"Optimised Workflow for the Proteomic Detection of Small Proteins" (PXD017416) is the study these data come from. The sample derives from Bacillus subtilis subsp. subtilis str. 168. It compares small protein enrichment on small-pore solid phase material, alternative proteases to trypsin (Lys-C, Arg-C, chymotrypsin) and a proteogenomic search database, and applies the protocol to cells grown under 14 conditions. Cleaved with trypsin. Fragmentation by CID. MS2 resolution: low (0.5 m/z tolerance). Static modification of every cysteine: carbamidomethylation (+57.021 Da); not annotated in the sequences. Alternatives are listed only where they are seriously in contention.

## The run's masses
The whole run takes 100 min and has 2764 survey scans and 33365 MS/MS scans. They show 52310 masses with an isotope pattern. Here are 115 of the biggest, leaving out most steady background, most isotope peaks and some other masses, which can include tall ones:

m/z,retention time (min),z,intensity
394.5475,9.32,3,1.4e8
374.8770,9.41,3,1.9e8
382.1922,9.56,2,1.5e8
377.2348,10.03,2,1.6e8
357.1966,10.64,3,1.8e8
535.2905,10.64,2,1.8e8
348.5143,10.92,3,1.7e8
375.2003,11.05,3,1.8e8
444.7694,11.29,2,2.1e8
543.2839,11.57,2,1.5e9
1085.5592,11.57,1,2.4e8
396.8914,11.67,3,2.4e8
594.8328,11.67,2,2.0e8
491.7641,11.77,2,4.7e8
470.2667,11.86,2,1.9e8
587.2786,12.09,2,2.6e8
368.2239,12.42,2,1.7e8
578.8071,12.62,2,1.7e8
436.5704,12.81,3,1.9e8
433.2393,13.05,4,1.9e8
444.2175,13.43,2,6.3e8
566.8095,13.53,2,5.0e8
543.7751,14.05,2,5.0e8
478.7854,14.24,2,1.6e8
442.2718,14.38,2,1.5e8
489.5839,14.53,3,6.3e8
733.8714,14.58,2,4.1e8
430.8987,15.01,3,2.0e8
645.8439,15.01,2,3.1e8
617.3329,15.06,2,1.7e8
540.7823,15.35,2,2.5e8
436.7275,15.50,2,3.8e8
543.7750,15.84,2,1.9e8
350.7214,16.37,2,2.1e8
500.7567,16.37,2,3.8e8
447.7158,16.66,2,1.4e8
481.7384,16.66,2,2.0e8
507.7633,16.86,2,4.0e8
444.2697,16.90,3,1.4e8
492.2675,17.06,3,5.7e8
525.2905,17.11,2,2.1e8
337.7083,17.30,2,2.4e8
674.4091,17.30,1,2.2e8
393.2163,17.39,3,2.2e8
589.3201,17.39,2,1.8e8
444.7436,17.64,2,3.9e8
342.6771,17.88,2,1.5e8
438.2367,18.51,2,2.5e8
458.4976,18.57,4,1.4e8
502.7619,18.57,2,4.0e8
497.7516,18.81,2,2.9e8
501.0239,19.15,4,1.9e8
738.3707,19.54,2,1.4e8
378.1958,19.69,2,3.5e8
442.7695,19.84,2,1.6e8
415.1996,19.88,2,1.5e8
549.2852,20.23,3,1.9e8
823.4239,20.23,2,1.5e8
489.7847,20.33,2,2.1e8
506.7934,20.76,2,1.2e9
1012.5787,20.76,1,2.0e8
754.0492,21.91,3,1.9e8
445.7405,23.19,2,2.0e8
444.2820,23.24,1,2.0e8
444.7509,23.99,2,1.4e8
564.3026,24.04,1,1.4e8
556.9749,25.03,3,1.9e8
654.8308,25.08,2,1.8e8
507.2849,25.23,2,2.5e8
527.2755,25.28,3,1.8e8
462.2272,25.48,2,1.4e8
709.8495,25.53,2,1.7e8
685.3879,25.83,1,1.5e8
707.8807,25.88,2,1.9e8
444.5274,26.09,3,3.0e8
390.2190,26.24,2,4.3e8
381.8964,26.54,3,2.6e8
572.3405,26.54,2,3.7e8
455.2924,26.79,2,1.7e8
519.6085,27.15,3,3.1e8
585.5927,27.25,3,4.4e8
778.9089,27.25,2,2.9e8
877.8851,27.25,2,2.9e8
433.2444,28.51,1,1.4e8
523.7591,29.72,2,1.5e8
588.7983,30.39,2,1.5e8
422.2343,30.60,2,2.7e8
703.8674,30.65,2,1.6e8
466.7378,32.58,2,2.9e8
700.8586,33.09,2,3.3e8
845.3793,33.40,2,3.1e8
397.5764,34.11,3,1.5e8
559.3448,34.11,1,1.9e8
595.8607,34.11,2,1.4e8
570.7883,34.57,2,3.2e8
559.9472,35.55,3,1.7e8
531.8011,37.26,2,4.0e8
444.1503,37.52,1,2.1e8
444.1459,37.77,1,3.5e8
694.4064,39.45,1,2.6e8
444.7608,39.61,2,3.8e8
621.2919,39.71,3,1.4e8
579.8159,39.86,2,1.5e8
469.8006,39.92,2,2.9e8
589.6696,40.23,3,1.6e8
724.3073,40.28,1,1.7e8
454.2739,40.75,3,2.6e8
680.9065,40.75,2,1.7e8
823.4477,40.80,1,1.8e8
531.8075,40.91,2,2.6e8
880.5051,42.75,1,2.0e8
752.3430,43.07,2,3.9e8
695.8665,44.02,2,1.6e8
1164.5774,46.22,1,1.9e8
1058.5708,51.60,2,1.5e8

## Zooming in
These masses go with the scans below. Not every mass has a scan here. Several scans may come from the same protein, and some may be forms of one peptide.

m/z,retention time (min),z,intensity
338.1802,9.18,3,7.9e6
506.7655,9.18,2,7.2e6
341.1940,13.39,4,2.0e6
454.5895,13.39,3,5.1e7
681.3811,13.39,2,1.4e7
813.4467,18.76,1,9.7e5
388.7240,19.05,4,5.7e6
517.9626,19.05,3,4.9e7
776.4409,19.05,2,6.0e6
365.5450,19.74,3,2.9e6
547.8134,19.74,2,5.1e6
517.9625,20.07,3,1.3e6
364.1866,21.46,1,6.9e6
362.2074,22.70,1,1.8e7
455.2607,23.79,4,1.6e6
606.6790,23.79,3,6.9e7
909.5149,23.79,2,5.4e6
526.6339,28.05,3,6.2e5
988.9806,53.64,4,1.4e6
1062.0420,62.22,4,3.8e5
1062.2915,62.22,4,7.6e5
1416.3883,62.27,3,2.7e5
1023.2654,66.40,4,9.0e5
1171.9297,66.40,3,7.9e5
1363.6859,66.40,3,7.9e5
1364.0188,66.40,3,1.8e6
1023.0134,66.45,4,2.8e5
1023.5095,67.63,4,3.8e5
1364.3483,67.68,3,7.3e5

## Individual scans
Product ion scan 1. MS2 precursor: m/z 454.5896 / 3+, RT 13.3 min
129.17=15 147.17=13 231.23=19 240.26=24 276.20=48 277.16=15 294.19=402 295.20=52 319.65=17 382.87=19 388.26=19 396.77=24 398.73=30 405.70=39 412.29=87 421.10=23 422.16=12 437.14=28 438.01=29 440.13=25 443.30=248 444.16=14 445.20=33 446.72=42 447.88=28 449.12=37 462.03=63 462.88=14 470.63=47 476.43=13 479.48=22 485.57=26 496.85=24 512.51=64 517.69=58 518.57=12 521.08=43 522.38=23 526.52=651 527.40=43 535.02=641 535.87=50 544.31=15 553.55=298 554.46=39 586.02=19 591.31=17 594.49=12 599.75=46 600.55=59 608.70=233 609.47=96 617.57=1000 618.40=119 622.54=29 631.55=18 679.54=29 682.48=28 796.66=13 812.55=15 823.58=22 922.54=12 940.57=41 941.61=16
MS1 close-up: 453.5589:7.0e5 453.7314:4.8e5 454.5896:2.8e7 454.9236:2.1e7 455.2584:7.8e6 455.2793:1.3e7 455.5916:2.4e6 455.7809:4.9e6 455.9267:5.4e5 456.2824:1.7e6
Matched peaks:
294.19: y2 +FK
522.38: y4 +VE
496.85: y8++
553.55: y9++ +L
617.57: y10++ +Q
526.52: b4
535.02: b9++
276.20: y2-H2O
608.70: b10++ or y10-H2O++
527.40: b4 isotope
Likeliest peptide: KQLREANVEFK (0.99)
From: Large ribosomal subunit protein uL10 (rplJ, P42923)

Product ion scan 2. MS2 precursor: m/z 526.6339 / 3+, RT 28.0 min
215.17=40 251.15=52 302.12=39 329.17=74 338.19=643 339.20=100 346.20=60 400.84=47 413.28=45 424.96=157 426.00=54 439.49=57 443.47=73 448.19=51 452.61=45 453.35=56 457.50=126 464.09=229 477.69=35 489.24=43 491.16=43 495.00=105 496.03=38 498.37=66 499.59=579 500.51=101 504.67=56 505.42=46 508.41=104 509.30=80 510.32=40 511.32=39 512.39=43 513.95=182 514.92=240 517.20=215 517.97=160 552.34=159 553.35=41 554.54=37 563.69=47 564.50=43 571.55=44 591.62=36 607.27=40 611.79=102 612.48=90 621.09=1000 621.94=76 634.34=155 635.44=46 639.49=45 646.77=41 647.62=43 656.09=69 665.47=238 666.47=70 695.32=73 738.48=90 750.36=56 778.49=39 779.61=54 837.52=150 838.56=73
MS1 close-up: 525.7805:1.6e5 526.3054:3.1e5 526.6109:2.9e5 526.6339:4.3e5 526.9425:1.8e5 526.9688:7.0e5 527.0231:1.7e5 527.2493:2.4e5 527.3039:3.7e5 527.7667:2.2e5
Matched peaks:
338.19: y2 +YR
453.35: y3 +D
552.34: y4 +V
665.47: y5 +I
778.49: y6 +I
656.09: y11++
612.48: b5
400.84: b7++ +ST
457.50: b8++ +I
513.95: b9++ +I
621.09: b11++ +VD
553.35: y4 isotope
666.47: y5 isotope
Likeliest peptide: [Delta:H(2)C(2)]-LKESKSTIIVDYR (0.85) / anything else (0.15)
From: Large ribosomal subunit protein uL10 (rplJ, P42923)

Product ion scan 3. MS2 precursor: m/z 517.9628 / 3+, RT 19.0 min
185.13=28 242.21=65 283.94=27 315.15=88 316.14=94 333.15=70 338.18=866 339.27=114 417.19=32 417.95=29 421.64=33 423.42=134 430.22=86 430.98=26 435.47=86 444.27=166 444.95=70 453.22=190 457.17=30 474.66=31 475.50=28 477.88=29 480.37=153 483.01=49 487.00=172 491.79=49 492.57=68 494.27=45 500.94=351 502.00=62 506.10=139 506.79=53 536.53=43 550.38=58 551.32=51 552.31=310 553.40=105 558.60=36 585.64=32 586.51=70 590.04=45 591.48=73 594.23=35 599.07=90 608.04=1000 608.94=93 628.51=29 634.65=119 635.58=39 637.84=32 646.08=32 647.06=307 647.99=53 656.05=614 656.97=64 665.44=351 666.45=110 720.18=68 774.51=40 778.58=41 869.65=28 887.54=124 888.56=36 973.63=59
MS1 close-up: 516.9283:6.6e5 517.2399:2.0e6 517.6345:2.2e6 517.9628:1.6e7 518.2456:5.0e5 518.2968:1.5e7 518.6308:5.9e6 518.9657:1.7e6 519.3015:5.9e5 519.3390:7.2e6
Against scan 2, this peptide measures about 26.01 Da lighter. Shared peaks include scan 2's y2, y3, y4, y5, y6 and y11++. Shifted by that mass, divided by the ion's charge: that scan's b5 to 586.51, b8++ to 444.27, b9++ to 500.94, b11++ to 608.04.
Matched peaks:
338.18: y2 +YR
453.22: y3 +D
552.31: y4 +V
665.44: y5 +I
778.58: y6 +I
591.48: y10++
656.05: y11++ +E
480.37: y12+++ +K
242.21: b2 +LK
586.51: b5 +ESK
774.51: b7 +ST
887.54: b8 +I
444.27: b8++
500.94: b9++ +I
550.38: b10++ +V
608.04: b11++ +D
647.06: y11-H2O++
435.47: b8-H2O++
599.07: b11-H2O++
430.22: a4
553.40: y4 isotope
666.45: y5 isotope
888.56: b8 isotope
Likeliest peptide: LKESKSTIIVDYR (0.99)
From: Large ribosomal subunit protein uL10 (rplJ, P42923)

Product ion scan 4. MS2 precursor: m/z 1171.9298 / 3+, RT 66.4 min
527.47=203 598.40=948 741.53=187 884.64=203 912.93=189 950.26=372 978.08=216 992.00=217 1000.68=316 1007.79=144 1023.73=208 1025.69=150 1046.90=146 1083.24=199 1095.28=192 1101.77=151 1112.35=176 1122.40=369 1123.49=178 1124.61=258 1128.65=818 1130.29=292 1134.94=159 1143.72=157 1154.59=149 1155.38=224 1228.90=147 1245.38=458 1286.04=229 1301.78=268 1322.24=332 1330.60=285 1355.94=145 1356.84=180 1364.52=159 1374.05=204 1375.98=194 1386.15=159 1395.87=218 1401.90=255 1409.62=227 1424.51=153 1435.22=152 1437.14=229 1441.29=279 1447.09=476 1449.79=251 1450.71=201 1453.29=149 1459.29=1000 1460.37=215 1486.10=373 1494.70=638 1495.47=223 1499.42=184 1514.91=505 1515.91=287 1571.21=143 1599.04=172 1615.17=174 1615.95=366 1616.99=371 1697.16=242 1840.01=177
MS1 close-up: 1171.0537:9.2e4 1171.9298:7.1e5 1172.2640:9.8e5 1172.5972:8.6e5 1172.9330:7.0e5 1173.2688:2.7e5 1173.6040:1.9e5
Matched peaks:
527.47: y5
598.40: y6 +A
1228.90: y12
1375.98: y13 +F
1447.09: y14 +A
950.26: y19++
1000.68: y20++ +T
1245.38: y24++
1301.78: y25++ +L
1330.60: y26++ +G
741.53: b7
1025.69: b10 +NGL
1401.90: b13 +NDF
1514.91: b14 +L
1615.95: b15 +T
978.08: b19++
1143.72: b22++ +IAF
1409.62: b27++
1494.70: b29++ +VA
1023.73: y10-NH3
1499.42: y29-H2O++
1007.79: b10-H2O
1134.94: b22-H2O++
884.64: a9
1599.04: y31-H2O++ or b15-NH3
1515.91: b14 isotope
1616.99: b15 isotope
Likeliest peptide: AVEQAELNGLNDFLTGPNAIAFSTEDVVAPAKVL (0.90)
From: Large ribosomal subunit protein uL10 (rplJ, P42923)

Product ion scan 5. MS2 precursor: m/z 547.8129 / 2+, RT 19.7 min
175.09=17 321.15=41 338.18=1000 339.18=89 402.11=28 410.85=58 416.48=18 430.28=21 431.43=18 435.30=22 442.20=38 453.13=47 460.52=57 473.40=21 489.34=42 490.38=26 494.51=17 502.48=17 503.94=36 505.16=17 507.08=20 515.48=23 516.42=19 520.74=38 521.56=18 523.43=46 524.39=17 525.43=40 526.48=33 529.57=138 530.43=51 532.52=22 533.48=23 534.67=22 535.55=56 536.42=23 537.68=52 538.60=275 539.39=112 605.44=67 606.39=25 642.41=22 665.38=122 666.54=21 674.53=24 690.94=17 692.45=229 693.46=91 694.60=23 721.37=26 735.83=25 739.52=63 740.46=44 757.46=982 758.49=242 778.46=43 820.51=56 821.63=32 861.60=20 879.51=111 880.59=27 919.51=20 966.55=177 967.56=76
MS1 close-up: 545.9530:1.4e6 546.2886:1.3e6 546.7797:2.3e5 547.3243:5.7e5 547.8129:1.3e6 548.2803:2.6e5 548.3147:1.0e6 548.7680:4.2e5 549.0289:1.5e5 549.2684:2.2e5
Relative to scan 3, the neutral mass is about 457.26 Da lighter. The peaks in common include scan 3's y2, y3, y5 and y6. Moved by the same mass: that scan's b8 to 430.28 (b4 here).
Matched peaks:
175.09: y1 +R
338.18: y2 +Y
453.13: y3 +D
665.38: y5 +IV
778.46: y6 +I
879.51: y7 +T
966.55: y8 +S
430.28: b4
642.41: b6 +IV
757.46: b7 +D
321.15: y2-NH3
435.30: y3-H2O
525.43: b5-H2O
739.52: b7-H2O
538.60: prec-H2O++
666.54: y5 isotope
758.49: b7 isotope
880.59: y7 isotope
967.56: y8 isotope
Likeliest peptide: KSTIIVDYR (0.99)
From: Large ribosomal subunit protein uL10 (rplJ, P42923)

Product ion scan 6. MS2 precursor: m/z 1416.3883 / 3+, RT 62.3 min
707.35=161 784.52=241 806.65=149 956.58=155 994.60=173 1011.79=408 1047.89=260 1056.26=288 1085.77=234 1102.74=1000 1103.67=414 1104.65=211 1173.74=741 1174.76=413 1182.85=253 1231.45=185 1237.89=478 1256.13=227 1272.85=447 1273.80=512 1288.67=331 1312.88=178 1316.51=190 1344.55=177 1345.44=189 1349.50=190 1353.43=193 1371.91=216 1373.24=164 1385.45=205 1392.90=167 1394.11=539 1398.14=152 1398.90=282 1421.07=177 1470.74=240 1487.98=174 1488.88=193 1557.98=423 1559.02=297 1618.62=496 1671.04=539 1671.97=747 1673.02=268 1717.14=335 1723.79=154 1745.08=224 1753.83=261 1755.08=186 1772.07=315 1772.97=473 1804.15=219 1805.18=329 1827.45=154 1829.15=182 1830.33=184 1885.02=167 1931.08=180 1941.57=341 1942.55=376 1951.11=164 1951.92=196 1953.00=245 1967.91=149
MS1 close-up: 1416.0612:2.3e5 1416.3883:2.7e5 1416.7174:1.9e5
Matched peaks:
707.35: y6
806.65: y7 +V
1102.74: y10 +PAK
1173.74: y11 +A
1272.85: y12 +V
1371.91: y13 +V
1717.14: y16 +TED
1804.15: y17 +S
1951.11: y18 +F
1011.79: y19++ +A
1288.67: y25++
1345.44: y26++ +L
1618.62: y31++
784.52: b7
1182.85: b11
1671.97: b15
1772.97: b16 +T
1827.45: b35++
1085.77: y10-NH3
994.60: b9-H2O
1174.76: y11 isotope
1673.02: b15 isotope
1951.92: y18 isotope
Likeliest peptide: RAVEQAELN[Deamidated]GLNDFLTGPN[Deamidated]AIAFSTEDVVAPAKVLNDFAK (0.50) / RAVEQAELNGLNDFLTGPN[Deamidated]AIAFSTEDVVAPAKVLNDFAK as its M+1 isotope (0.20) / RAVEQAELNGLN[Deamidated]DFLTGPN[Deamidated]AIAFSTEDVVAPAKVLNDFAK (0.10) / anything else (0.20)
From: Large ribosomal subunit protein uL10 (rplJ, P42923), if the peptide is right

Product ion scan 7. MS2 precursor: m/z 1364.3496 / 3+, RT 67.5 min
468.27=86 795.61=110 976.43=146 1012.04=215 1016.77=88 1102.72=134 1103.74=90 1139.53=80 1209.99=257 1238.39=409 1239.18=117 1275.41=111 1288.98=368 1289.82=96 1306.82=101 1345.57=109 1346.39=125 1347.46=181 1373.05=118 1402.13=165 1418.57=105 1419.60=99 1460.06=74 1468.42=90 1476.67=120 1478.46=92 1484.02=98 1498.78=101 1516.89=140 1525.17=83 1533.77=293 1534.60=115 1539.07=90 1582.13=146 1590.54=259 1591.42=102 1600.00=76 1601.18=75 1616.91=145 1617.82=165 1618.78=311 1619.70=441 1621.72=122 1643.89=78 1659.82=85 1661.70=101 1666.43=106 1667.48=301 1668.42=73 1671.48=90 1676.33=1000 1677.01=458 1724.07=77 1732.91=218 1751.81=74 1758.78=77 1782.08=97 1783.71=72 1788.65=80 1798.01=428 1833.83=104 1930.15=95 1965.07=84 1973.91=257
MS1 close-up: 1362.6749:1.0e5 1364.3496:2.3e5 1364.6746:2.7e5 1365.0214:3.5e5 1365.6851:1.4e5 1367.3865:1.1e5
Relative to scan 4, the neutral mass is about 577.26 Da heavier. Shifted by that mass, divided by the ion's charge: scan 4's y20++ to 1288.98 (y25++ here), y24++ to 1533.77 (y29++ here), y25++ to 1590.54 (y30++ here), y26++ to 1618.78 (y31++ here).
Matched peaks:
468.27: y8++
1616.91: y15
976.43: y18++ +FST
1012.04: y19++ +A
1209.99: y23++
1288.98: y25++ +TG
1345.57: y26++ +L
1476.67: y28++ +DF
1533.77: y29++ +N
1590.54: y30++ +L
1618.78: y31++ +G
1676.33: y32++ +N
1139.53: b11
1238.39: b24++
1600.00: y15-NH3
1751.81: b17-H2O
1601.18: y15-NH3 isotope
1617.82: y15 isotope
Likeliest peptide: AVEQAELNGLNDFLTGPN[Deamidated]AIAFSTEDVVAPAKVLN[Deamidated]DFAK (0.50) / anything else (0.50)
From: Large ribosomal subunit protein uL10 (rplJ, P42923), if the peptide is right

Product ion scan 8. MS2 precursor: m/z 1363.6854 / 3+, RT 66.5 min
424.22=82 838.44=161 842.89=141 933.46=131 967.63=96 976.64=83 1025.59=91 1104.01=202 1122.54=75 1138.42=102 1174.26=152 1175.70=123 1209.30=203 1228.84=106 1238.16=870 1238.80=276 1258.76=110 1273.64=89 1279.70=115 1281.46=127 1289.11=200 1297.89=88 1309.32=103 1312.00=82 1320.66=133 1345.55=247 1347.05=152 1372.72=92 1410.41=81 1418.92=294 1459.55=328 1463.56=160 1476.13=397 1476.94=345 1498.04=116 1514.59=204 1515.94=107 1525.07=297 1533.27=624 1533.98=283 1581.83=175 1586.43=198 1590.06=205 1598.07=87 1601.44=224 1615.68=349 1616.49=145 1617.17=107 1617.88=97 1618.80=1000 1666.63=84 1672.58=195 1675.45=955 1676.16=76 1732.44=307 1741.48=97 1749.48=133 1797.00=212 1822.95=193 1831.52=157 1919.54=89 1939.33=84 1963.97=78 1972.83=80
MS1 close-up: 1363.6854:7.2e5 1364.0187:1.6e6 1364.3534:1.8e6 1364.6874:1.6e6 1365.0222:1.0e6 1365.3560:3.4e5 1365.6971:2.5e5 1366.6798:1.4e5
Against scan 4, the neutral mass is about 575.27 Da heavier. The two peak together, so the shorter may have broken off the longer in the ion source. Shared peaks include that scan's b14. Shifted by that mass, divided by the ion's charge: that scan's y24++ to 1533.27 (y29++ here), y26++ to 1617.88 (y31++ here).
Matched peaks:
1104.01: y21++
1209.30: y23++ +PN
1476.13: y28++
1533.27: y29++ +N
1617.88: y31++ +GL
1831.52: y35++
1514.59: b14
1672.58: b16 +TG
1122.54: b11-NH3
1963.97: b38-NH3++
1025.59: b20-H2O++ or b10
1615.68: y15 or b15
Likeliest peptide: AVEQAELNGLNDFLTGPNAIAFSTEDVVAPAKVLNDFAK (0.60) / anything else (0.40)
From: Large ribosomal subunit protein uL10 (rplJ, P42923), if the peptide is right

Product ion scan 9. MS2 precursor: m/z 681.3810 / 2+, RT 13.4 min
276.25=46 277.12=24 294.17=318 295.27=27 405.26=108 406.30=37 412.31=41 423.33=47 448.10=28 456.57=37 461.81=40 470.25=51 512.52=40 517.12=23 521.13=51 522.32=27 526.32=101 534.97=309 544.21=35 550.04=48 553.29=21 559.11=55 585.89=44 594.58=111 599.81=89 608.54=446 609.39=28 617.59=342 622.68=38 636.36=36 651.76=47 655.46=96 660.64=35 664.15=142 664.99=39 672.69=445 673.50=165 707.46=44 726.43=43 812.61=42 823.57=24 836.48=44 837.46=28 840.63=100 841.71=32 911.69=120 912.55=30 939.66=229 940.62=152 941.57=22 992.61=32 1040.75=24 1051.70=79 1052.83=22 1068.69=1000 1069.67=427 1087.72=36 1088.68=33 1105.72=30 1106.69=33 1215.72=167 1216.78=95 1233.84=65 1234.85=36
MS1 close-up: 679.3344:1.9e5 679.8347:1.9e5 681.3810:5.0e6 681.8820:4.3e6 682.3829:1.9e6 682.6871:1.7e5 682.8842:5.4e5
Same neutral mass as scan 1, at another charge and at about the same time. The peaks in common include scan 1's b4, b9++, y2 and y10++.
Matched peaks:
294.17: y2 +FK
423.33: y3 +E
636.36: y5 +NV
707.46: y6 +A
836.48: y7 +E
992.61: y8 +R
1105.72: y9 +L
1233.84: y10 +Q
617.59: y10++
526.32: b4
655.46: b5 +E
726.43: b6 +A
840.63: b7 +N
939.66: b8 +V
1068.69: b9 +E
534.97: b9++
1215.72: b10 +F
276.25: y2-H2O
405.26: y3-H2O
1087.72: y9-H2O
823.57: b7-NH3
1051.70: b9-NH3
911.69: a8
608.54: b10++ or y10-H2O++
672.69: prec-H2O++
837.46: y7 isotope
841.71: b7 isotope
940.62: b8 isotope
1052.83: b9-NH3 isotope
1069.67: b9 isotope
1216.78: b10 isotope
1234.85: y10 isotope
Likeliest peptide: KQLREANVEFK (0.99)
From: Large ribosomal subunit protein uL10 (rplJ, P42923)

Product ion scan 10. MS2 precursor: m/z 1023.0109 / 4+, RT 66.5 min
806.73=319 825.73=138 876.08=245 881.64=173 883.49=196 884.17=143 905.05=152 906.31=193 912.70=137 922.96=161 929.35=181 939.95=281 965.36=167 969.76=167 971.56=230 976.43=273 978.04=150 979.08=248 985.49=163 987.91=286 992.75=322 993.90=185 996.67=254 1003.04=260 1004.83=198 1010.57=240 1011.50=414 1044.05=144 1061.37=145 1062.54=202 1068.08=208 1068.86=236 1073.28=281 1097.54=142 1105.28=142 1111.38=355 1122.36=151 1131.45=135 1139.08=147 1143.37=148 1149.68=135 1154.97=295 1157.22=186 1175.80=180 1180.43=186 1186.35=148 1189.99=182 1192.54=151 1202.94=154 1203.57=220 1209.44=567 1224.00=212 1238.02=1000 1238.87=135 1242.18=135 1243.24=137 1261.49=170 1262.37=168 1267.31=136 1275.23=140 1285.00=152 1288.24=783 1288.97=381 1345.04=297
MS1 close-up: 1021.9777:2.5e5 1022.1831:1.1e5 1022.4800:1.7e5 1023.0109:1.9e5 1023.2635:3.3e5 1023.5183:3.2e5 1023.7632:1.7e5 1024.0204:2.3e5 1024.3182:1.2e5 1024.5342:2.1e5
Matched peaks:
1011.50: y19++
1068.08: y20++ +I
1209.44: y23++ +PNA
1288.24: y25++ +TG
1345.04: y26++ +L
978.04: b19++
806.73: y23+++ or y7
1238.02: y24++ or b24++
Likeliest peptide: AVEQAELNGLNDFLTGPNAIAFSTEDVVAPAKVLNDFAK (0.90)
From: Large ribosomal subunit protein uL10 (rplJ, P42923)

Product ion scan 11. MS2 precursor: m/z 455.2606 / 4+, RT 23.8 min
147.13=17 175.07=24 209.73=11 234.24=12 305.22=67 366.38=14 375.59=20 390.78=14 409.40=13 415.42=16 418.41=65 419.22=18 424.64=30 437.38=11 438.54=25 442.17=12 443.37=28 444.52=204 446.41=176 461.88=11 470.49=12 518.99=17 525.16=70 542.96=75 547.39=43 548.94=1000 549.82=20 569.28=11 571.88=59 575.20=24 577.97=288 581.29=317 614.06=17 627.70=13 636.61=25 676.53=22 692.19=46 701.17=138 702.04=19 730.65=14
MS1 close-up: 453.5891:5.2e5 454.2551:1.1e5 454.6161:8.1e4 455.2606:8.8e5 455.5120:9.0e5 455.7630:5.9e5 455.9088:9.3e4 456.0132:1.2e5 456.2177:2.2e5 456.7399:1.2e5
Matched peaks:
305.22: y3 +ASK
418.41: y4 +I
547.39: y5 +E
676.53: y6 +E
444.52: y12+++
548.94: y15+++ +AIE
577.97: y16+++ +S
175.07: b2 +SS
571.88: b11++
636.61: b12++ +E
701.17: b13++ +E
419.22: y4 isotope
Likeliest peptide: SSAIETKKVVVEEIASK (0.99)
From: Large ribosomal subunit protein uL10 (rplJ, P42923)

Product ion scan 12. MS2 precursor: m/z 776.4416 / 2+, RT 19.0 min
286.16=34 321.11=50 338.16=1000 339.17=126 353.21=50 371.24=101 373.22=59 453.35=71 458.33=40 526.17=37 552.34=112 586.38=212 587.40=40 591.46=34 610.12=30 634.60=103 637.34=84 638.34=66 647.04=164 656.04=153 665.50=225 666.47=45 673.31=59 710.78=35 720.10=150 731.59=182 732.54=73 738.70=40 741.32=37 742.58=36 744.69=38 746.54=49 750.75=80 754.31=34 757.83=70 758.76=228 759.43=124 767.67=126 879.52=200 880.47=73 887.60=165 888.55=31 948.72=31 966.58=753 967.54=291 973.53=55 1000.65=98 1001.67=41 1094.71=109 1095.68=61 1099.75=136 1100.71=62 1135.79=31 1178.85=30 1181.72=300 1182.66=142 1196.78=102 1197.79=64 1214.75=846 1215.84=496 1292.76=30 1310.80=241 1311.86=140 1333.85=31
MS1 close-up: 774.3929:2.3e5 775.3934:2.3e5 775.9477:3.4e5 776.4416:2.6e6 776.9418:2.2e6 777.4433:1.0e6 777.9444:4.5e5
Same neutral mass as scan 3, at another charge and at about the same time. Recurring here: scan 3's b5, b8, y2, y3, y4, y5, y10++ and y11++.
Matched peaks:
338.16: y2 +YR
453.35: y3 +D
552.34: y4 +V
665.50: y5 +I
879.52: y7 +TI
966.58: y8 +S
1094.71: y9 +K
1181.72: y10 +S
591.46: y10++
1310.80: y11 +E
656.04: y11++
720.10: y12++ +K
371.24: b3 +LKE
458.33: b4 +S
586.38: b5 +K
673.31: b6 +S
887.60: b8 +TI
1000.65: b9 +I
1099.75: b10 +V
1214.75: b11 +D
948.72: y8-H2O
1292.76: y11-H2O
647.04: y11-H2O++
353.21: b3-H2O
1196.78: b11-H2O
746.54: a7
767.67: prec-H2O++
587.40: b5 isotope
666.47: y5 isotope
880.47: y7 isotope
888.55: b8 isotope
967.54: y8 isotope
1001.67: b9 isotope
1095.68: y9 isotope
1100.71: b10 isotope
1182.66: y10 isotope
1215.84: b11 isotope
1311.86: y11 isotope
Likeliest peptide: LKESKSTIIVDYR (0.99)
From: Large ribosomal subunit protein uL10 (rplJ, P42923)

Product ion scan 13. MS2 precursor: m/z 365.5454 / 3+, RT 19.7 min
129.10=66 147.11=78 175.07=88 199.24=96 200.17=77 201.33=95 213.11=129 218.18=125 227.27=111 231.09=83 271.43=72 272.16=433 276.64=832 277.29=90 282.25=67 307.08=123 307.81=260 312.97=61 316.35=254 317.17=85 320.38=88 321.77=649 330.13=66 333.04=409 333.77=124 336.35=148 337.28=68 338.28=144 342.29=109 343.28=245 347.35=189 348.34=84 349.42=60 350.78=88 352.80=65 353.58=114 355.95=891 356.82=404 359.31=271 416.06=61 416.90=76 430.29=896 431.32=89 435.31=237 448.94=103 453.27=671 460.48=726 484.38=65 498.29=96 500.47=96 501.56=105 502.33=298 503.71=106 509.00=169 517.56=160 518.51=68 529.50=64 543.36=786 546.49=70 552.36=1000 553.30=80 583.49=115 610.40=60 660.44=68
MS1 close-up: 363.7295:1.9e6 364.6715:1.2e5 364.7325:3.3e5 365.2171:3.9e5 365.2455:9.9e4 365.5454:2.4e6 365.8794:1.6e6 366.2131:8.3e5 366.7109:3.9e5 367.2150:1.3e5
Same neutral mass as scan 5, at another charge and at about the same time. Recurring here: that scan's b4, y1, y2 and y3.
Matched peaks:
175.07: y1 +R
338.28: y2 +Y
453.27: y3 +D
227.27: y3++
552.36: y4 +V
276.64: y4++
333.04: y5++ +I
430.29: b4
543.36: b5 +I
272.16: b5++
321.77: b6++ +V
431.32: b4 isotope
553.30: y4 isotope
Likeliest peptide: KSTIIVDYR (0.99)
From: Large ribosomal subunit protein uL10 (rplJ, P42923)

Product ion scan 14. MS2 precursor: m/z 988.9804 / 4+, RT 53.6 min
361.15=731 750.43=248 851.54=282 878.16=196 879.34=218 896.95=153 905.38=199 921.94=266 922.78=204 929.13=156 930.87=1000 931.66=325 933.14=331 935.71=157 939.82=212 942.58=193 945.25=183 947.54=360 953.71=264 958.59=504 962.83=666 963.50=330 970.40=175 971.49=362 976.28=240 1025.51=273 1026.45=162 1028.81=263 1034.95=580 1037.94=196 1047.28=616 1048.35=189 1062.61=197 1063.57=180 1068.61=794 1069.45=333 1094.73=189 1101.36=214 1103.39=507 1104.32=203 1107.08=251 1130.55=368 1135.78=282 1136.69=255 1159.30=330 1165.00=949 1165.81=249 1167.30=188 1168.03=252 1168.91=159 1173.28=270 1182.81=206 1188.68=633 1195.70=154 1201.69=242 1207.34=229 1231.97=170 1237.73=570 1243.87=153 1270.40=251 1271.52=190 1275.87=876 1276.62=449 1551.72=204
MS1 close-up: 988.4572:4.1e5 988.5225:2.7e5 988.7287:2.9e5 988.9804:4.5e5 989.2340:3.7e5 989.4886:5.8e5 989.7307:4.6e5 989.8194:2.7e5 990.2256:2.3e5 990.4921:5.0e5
Matched peaks: -
Likeliest peptide: no peptide assigned

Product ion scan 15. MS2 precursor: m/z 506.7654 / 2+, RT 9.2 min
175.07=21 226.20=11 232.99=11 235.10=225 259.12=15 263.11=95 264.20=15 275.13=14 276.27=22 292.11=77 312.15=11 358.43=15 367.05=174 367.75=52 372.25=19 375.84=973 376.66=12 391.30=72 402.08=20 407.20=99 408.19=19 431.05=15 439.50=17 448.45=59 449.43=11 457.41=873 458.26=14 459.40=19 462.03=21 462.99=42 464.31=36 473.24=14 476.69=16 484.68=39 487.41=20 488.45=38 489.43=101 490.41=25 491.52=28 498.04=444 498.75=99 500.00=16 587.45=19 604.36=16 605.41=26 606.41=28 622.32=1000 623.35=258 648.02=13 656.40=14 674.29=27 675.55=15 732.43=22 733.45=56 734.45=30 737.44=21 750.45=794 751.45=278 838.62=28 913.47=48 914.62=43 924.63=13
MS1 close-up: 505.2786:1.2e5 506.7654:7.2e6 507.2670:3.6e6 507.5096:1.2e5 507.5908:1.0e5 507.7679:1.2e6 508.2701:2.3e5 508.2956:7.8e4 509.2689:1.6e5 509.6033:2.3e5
Matched peaks:
175.07: y1 +R
276.27: y2 +T
407.20: y3 +M
622.32: y5 +NT
750.45: y6 +K
375.84: y6++
913.47: y7 +Y
457.41: y7++
263.11: b2 +VY
391.30: b3 +K
606.41: b5 +NT
737.44: b6 +M
732.43: y6-H2O
733.45: y6-NH3
235.10: a2
498.04: prec-H2O++
408.19: y3 isotope
623.35: y5 isotope
734.45: y6-NH3 isotope
751.45: y6 isotope
Likeliest peptide: VYKNTMTR (0.99)
From: Large ribosomal subunit protein uL10 (rplJ, P42923)

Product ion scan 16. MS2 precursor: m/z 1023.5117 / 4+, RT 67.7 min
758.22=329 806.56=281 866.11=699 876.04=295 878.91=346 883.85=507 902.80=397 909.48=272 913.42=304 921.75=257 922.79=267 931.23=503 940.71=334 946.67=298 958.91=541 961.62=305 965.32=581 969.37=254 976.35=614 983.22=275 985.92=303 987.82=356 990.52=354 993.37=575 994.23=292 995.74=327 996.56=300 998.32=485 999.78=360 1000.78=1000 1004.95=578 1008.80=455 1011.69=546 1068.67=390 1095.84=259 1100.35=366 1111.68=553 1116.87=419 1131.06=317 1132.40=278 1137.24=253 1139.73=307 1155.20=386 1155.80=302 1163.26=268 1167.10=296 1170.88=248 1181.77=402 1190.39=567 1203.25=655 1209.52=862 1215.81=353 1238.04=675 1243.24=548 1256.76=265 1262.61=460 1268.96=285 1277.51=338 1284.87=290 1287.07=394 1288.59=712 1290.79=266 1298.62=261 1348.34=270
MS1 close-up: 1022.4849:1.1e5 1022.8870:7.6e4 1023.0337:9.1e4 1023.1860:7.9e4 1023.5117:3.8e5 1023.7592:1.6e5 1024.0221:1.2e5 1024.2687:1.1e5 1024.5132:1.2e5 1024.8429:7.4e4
Matched peaks:
1068.67: y20++
1209.52: y23++ +PNA
1288.59: y25++ +TG
913.42: b9
1256.76: y12-NH3
1238.04: b24++ or y24++
Likeliest peptide: AVEQAELN[Deamidated]GLNDFLTGPNAIAFSTEDVVAPAKVLN[Deamidated]DFAK (0.25) / AVEQAELN[Deamidated]GLNDFLTGPN[Deamidated]AIAFSTEDVVAPAKVLNDFAK (0.10) / AVEQ[Deamidated]AELNGLNDFLTGPNAIAFSTEDVVAPAKVLN[Deamidated]DFAK (0.05) / anything else (0.60)
The site of the modification is ambiguous.
From: Large ribosomal subunit protein uL10 (rplJ, P42923), if the peptide is right

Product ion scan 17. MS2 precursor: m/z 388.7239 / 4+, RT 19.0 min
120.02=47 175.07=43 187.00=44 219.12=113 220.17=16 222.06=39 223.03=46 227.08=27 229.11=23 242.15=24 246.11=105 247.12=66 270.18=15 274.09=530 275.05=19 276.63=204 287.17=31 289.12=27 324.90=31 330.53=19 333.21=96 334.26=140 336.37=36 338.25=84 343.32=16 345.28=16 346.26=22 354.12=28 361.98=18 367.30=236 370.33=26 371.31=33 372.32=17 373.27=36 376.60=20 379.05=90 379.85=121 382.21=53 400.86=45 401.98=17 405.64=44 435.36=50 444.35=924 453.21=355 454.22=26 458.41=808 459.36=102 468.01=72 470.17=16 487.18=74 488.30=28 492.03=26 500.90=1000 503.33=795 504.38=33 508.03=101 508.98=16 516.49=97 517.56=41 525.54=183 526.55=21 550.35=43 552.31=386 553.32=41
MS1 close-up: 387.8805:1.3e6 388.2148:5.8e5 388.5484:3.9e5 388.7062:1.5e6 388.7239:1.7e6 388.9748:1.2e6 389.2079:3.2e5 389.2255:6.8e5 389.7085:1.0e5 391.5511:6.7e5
The same neutral mass as scan 3, at another charge and at about the same time. Recurring here: scan 3's b2, b8++, b9++, y2, y3 and y4.
Matched peaks:
175.07: y1 +R
338.25: y2 +Y
453.21: y3 +D
552.31: y4 +V
276.63: y4++
333.21: y5++ +I
242.15: b2 +LK
371.31: b3 +E
458.41: b4 +S
444.35: b8++
500.90: b9++ +I
334.26: b9+++
367.30: b10+++ +V
454.22: y3 isotope
459.36: b4 isotope
553.32: y4 isotope
Likeliest peptide: LKESKSTIIVDYR (0.99)
From: Large ribosomal subunit protein uL10 (rplJ, P42923)

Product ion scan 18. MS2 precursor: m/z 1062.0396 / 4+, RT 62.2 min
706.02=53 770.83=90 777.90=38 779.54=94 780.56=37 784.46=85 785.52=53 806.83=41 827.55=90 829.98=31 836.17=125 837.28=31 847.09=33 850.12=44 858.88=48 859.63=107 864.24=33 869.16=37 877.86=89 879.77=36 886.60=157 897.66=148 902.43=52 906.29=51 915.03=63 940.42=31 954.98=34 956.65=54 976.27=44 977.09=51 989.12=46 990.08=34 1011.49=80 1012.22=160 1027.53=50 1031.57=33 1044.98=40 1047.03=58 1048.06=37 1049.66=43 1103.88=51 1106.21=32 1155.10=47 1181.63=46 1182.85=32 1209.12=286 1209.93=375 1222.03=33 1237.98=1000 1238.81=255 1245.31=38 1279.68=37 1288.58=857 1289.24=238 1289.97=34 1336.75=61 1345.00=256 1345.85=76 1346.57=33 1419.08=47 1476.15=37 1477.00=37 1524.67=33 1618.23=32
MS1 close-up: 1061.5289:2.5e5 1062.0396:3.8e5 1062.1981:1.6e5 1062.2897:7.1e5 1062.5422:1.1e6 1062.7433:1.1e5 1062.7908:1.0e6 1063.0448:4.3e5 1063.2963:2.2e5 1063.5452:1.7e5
Compared with scan 10, the neutral mass is about 156.11 Da heavier. Recurring here: scan 10's y23++, y25++ and y26++.
Matched peaks:
1209.12: y23++
1237.98: y24++ +G
1288.58: y25++ +T
1345.00: y26++ +L
784.46: b7
897.66: b8 +L
1011.49: b9 +N
1181.63: b11 +GL
779.54: b14++ +NDF
836.17: b15++ +L
886.60: b16++ +T
785.52: b7 isotope
Likeliest peptide: RAVEQAELNGLNDFLTGPNAIAFSTEDVVAPAKVLNDFAK (0.90)
From: Large ribosomal subunit protein uL10 (rplJ, P42923)

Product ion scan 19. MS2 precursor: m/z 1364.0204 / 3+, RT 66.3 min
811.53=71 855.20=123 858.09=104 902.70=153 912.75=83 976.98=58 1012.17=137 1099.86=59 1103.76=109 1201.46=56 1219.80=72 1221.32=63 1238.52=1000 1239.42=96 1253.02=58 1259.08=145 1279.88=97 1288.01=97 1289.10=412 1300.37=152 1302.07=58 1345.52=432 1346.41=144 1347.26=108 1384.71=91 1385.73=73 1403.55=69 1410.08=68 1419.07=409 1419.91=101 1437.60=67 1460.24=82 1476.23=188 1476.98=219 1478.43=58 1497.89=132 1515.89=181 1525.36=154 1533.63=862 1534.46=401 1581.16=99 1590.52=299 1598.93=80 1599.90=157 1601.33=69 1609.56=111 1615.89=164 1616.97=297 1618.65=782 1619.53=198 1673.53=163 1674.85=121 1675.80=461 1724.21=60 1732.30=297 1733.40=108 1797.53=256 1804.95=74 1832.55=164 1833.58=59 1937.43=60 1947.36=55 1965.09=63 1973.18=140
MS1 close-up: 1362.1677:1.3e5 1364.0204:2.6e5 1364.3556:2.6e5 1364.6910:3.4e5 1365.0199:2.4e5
Against scan 4, the neutral mass is about 576.27 Da heavier. Shared peaks include scan 4's b15. Moved by the same mass, divided by the ion's charge: scan 4's y5 to 1103.76 (y10 here), y12 to 1804.95 (y17 here), y19++ to 1238.52 (y24++ here), y20++ to 1289.10 (y25++ here), y24++ to 1533.63 (y29++ here).
Matched peaks:
1103.76: y10
1616.97: y15
1804.95: y17 +ST
1012.17: y19++ +AF
1238.52: y24++
1289.10: y25++ +T
1345.52: y26++ +L
1419.07: y27++ +F
1476.23: y28++ +D
1533.63: y29++ +N
1618.65: y31++ +GL
1675.80: y32++ +N
1732.30: y33++ +L
855.20: b8
1615.89: b15
1302.07: b25++
1937.43: b37++
1599.90: y15-NH3
1279.88: y25-H2O++
1609.56: y31-H2O++
1384.71: b13-NH3
1385.73: b13-NH3 isotope
Likeliest peptide: AVEQAELNGLNDFLTGPNAIAFSTEDVVAPAKVLN[Deamidated]DFAK (0.75) / anything else (0.25)
From: Large ribosomal subunit protein uL10 (rplJ, P42923), if the peptide is right

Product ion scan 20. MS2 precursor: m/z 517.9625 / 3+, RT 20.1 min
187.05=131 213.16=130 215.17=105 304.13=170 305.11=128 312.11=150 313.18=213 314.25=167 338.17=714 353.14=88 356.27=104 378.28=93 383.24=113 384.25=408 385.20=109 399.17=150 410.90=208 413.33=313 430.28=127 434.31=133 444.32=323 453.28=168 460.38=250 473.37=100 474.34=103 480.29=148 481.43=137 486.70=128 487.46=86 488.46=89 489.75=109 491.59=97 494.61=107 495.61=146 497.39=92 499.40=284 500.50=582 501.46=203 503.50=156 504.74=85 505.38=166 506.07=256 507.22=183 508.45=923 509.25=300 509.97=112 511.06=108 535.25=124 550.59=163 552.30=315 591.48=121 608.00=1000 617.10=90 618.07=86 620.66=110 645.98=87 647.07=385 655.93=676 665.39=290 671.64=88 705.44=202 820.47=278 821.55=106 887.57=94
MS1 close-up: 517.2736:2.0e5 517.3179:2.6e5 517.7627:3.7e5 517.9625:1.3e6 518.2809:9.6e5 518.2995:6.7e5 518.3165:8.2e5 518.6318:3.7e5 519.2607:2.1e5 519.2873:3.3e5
The same neutral mass as scan 17, in a different charge state. The peaks in common include scan 17's b8++, y2, y3 and y4.
Matched peaks:
338.17: y2 +YR
453.28: y3 +D
552.30: y4 +V
665.39: y5 +I
591.48: y10++
655.93: y11++ +E
887.57: b8
444.32: b8++
550.59: b10++ +IV
608.00: b11++ +D
Likeliest peptide: LKESKSTIIVDYR (0.99)
From: Large ribosomal subunit protein uL10 (rplJ, P42923)

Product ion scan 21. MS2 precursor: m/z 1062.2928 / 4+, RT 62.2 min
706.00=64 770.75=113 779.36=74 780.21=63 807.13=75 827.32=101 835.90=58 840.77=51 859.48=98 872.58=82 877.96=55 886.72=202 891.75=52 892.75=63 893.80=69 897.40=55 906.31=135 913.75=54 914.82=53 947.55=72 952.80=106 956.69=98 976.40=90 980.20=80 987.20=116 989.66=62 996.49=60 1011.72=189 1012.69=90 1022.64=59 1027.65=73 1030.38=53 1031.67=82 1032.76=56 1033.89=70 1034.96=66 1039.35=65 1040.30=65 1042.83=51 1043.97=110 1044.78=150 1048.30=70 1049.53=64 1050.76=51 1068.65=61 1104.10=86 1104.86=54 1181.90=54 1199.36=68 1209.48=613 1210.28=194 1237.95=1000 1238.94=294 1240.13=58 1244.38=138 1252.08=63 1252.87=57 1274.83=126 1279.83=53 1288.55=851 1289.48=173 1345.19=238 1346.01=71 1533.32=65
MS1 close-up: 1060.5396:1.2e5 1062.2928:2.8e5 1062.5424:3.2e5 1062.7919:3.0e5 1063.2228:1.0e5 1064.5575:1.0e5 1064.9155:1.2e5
Against scan 18, this peptide measures about 1.01 Da heavier. Recurring here: that scan's b16++, y23++, y24++, y25++ and y26++.
Matched peaks:
1209.48: y23++
1237.95: y24++ +G
1288.55: y25++ +T
1345.19: y26++ +L
1533.32: y29++ +NDF
886.72: b16++
859.48: y16++ or y25+++
1011.72: b9 or b19-H2O++
Likeliest peptide: RAVEQAELNGLNDFLTGPNAIAFSTEDVVAPAKVLN[Deamidated]DFAK (0.65) / anything else (0.35)
From: Large ribosomal subunit protein uL10 (rplJ, P42923), if the peptide is right

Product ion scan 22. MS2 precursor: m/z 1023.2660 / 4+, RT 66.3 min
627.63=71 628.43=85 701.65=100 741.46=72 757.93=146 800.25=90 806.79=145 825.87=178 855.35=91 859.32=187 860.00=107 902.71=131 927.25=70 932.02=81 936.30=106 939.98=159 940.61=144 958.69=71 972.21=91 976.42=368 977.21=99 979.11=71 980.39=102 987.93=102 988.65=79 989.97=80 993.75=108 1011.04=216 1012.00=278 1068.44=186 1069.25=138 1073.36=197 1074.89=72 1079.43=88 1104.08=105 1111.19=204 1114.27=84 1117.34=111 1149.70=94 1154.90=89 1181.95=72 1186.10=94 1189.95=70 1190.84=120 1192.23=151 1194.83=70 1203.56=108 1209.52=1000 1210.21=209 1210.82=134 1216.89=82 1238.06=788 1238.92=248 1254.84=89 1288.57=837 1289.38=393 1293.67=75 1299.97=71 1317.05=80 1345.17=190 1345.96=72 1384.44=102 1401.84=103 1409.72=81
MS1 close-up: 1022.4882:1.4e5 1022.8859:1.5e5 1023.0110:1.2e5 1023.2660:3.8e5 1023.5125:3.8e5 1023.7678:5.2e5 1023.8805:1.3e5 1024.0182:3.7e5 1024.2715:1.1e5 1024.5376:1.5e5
Against scan 10, the neutral mass is about 1.02 Da heavier. Shared peaks include scan 10's y19++, y20++, y23++, y25++ and y26++.
Matched peaks:
976.42: y18++
1012.00: y19++ +A
1068.44: y20++ +I
1104.08: y21++ +A
1209.52: y23++ +PN
1288.57: y25++ +TG
1345.17: y26++ +L
1079.43: y31+++
628.43: b6
741.46: b7 +L
855.35: b8 +N
1401.84: b13
988.65: y9-H2O
1238.06: y24++ or b24++
Likeliest peptide: AVEQAELNGLNDFLTGPNAIAFSTEDVVAPAKVLN[Deamidated]DFAK (0.80) / AVEQAELNGLNDFLTGPN[Deamidated]AIAFSTEDVVAPAKVLNDFAK (0.05)
From: Large ribosomal subunit protein uL10 (rplJ, P42923)

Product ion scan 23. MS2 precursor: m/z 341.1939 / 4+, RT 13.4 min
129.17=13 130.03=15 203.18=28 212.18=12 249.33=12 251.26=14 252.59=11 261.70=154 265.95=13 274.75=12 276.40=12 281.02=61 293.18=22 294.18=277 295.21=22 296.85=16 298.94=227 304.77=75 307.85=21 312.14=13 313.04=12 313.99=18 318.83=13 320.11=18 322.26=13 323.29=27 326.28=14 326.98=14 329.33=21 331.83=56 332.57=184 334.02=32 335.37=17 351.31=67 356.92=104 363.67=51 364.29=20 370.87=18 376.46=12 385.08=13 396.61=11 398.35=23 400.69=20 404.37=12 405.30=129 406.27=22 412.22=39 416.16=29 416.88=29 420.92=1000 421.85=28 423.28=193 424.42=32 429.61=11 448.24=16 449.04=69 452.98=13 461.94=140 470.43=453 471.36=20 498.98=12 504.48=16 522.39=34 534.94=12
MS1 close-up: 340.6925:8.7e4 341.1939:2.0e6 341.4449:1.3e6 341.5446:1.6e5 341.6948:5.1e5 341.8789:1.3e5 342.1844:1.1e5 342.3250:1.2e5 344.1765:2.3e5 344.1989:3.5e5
Matched peaks:
294.18: y2 +FK
423.28: y3 +E
522.39: y4 +V
261.70: y4++
420.92: b7++
470.43: b8++ +V
356.92: b9+++ +E
405.30: y3-H2O
424.42: y3 isotope
Likeliest peptide: KQLREANVEFK (0.99)
From: Large ribosomal subunit protein uL10 (rplJ, P42923)

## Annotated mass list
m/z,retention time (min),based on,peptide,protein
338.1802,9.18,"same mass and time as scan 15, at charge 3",VYKNTMTR,rplJ
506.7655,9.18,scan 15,VYKNTMTR,rplJ
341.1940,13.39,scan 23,KQLREANVEFK,rplJ
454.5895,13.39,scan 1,KQLREANVEFK,rplJ
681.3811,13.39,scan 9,KQLREANVEFK,rplJ
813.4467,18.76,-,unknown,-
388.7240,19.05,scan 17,LKESKSTIIVDYR,rplJ
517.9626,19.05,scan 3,LKESKSTIIVDYR,rplJ
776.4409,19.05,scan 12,LKESKSTIIVDYR,rplJ
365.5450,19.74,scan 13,KSTIIVDYR,rplJ
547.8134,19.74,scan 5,KSTIIVDYR,rplJ
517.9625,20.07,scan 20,LKESKSTIIVDYR,rplJ
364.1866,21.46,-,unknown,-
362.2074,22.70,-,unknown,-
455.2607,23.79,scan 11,SSAIETKKVVVEEIASK,rplJ
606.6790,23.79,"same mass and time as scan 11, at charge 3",SSAIETKKVVVEEIASK,rplJ
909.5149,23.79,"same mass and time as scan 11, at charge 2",SSAIETKKVVVEEIASK,rplJ
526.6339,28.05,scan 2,[Delta:H(2)C(2)]-LKESKSTIIVDYR,rplJ
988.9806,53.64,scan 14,unknown,-
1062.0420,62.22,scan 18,RAVEQAELNGLNDFLTGPNAIAFSTEDVVAPAKVLNDFAK,rplJ
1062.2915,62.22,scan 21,RAVEQAELNGLNDFLTGPNAIAFSTEDVVAPAKVLN[Deamidated]DFAK (uncertain),"rplJ, if the peptide is right"
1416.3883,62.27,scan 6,RAVEQAELN[Deamidated]GLNDFLTGPN[Deamidated]AIAFSTEDVVAPAKVLNDFAK (uncertain),"rplJ, if the peptide is right"
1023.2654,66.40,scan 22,AVEQAELNGLNDFLTGPNAIAFSTEDVVAPAKVLN[Deamidated]DFAK (uncertain),rplJ
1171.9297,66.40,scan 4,AVEQAELNGLNDFLTGPNAIAFSTEDVVAPAKVL,rplJ
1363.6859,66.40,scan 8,AVEQAELNGLNDFLTGPNAIAFSTEDVVAPAKVLNDFAK (uncertain),"rplJ, if the peptide is right"
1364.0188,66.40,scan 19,AVEQAELNGLNDFLTGPNAIAFSTEDVVAPAKVLN[Deamidated]DFAK (uncertain),"rplJ, if the peptide is right"
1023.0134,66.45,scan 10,AVEQAELNGLNDFLTGPNAIAFSTEDVVAPAKVLNDFAK,rplJ
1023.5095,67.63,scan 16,AVEQAELN[Deamidated]GLNDFLTGPNAIAFSTEDVVAPAKVLN[Deamidated]DFAK (only a guess),"rplJ, if the peptide is right"
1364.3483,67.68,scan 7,AVEQAELNGLNDFLTGPN[Deamidated]AIAFSTEDVVAPAKVLN[Deamidated]DFAK (uncertain),"rplJ, if the peptide is right"

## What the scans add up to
- Scans 1, 2, 3, 4, 5, 9, 10, 11, 12, 13, 15, 17, 18, 20, 22 and 23: 8 peptides of Large ribosomal subunit protein uL10 (rplJ, P42923). These scans cover residues 2-31 and 43-101 of its 166 residues. Scans 6, 7, 8, 16, 19 and 21 may belong here too.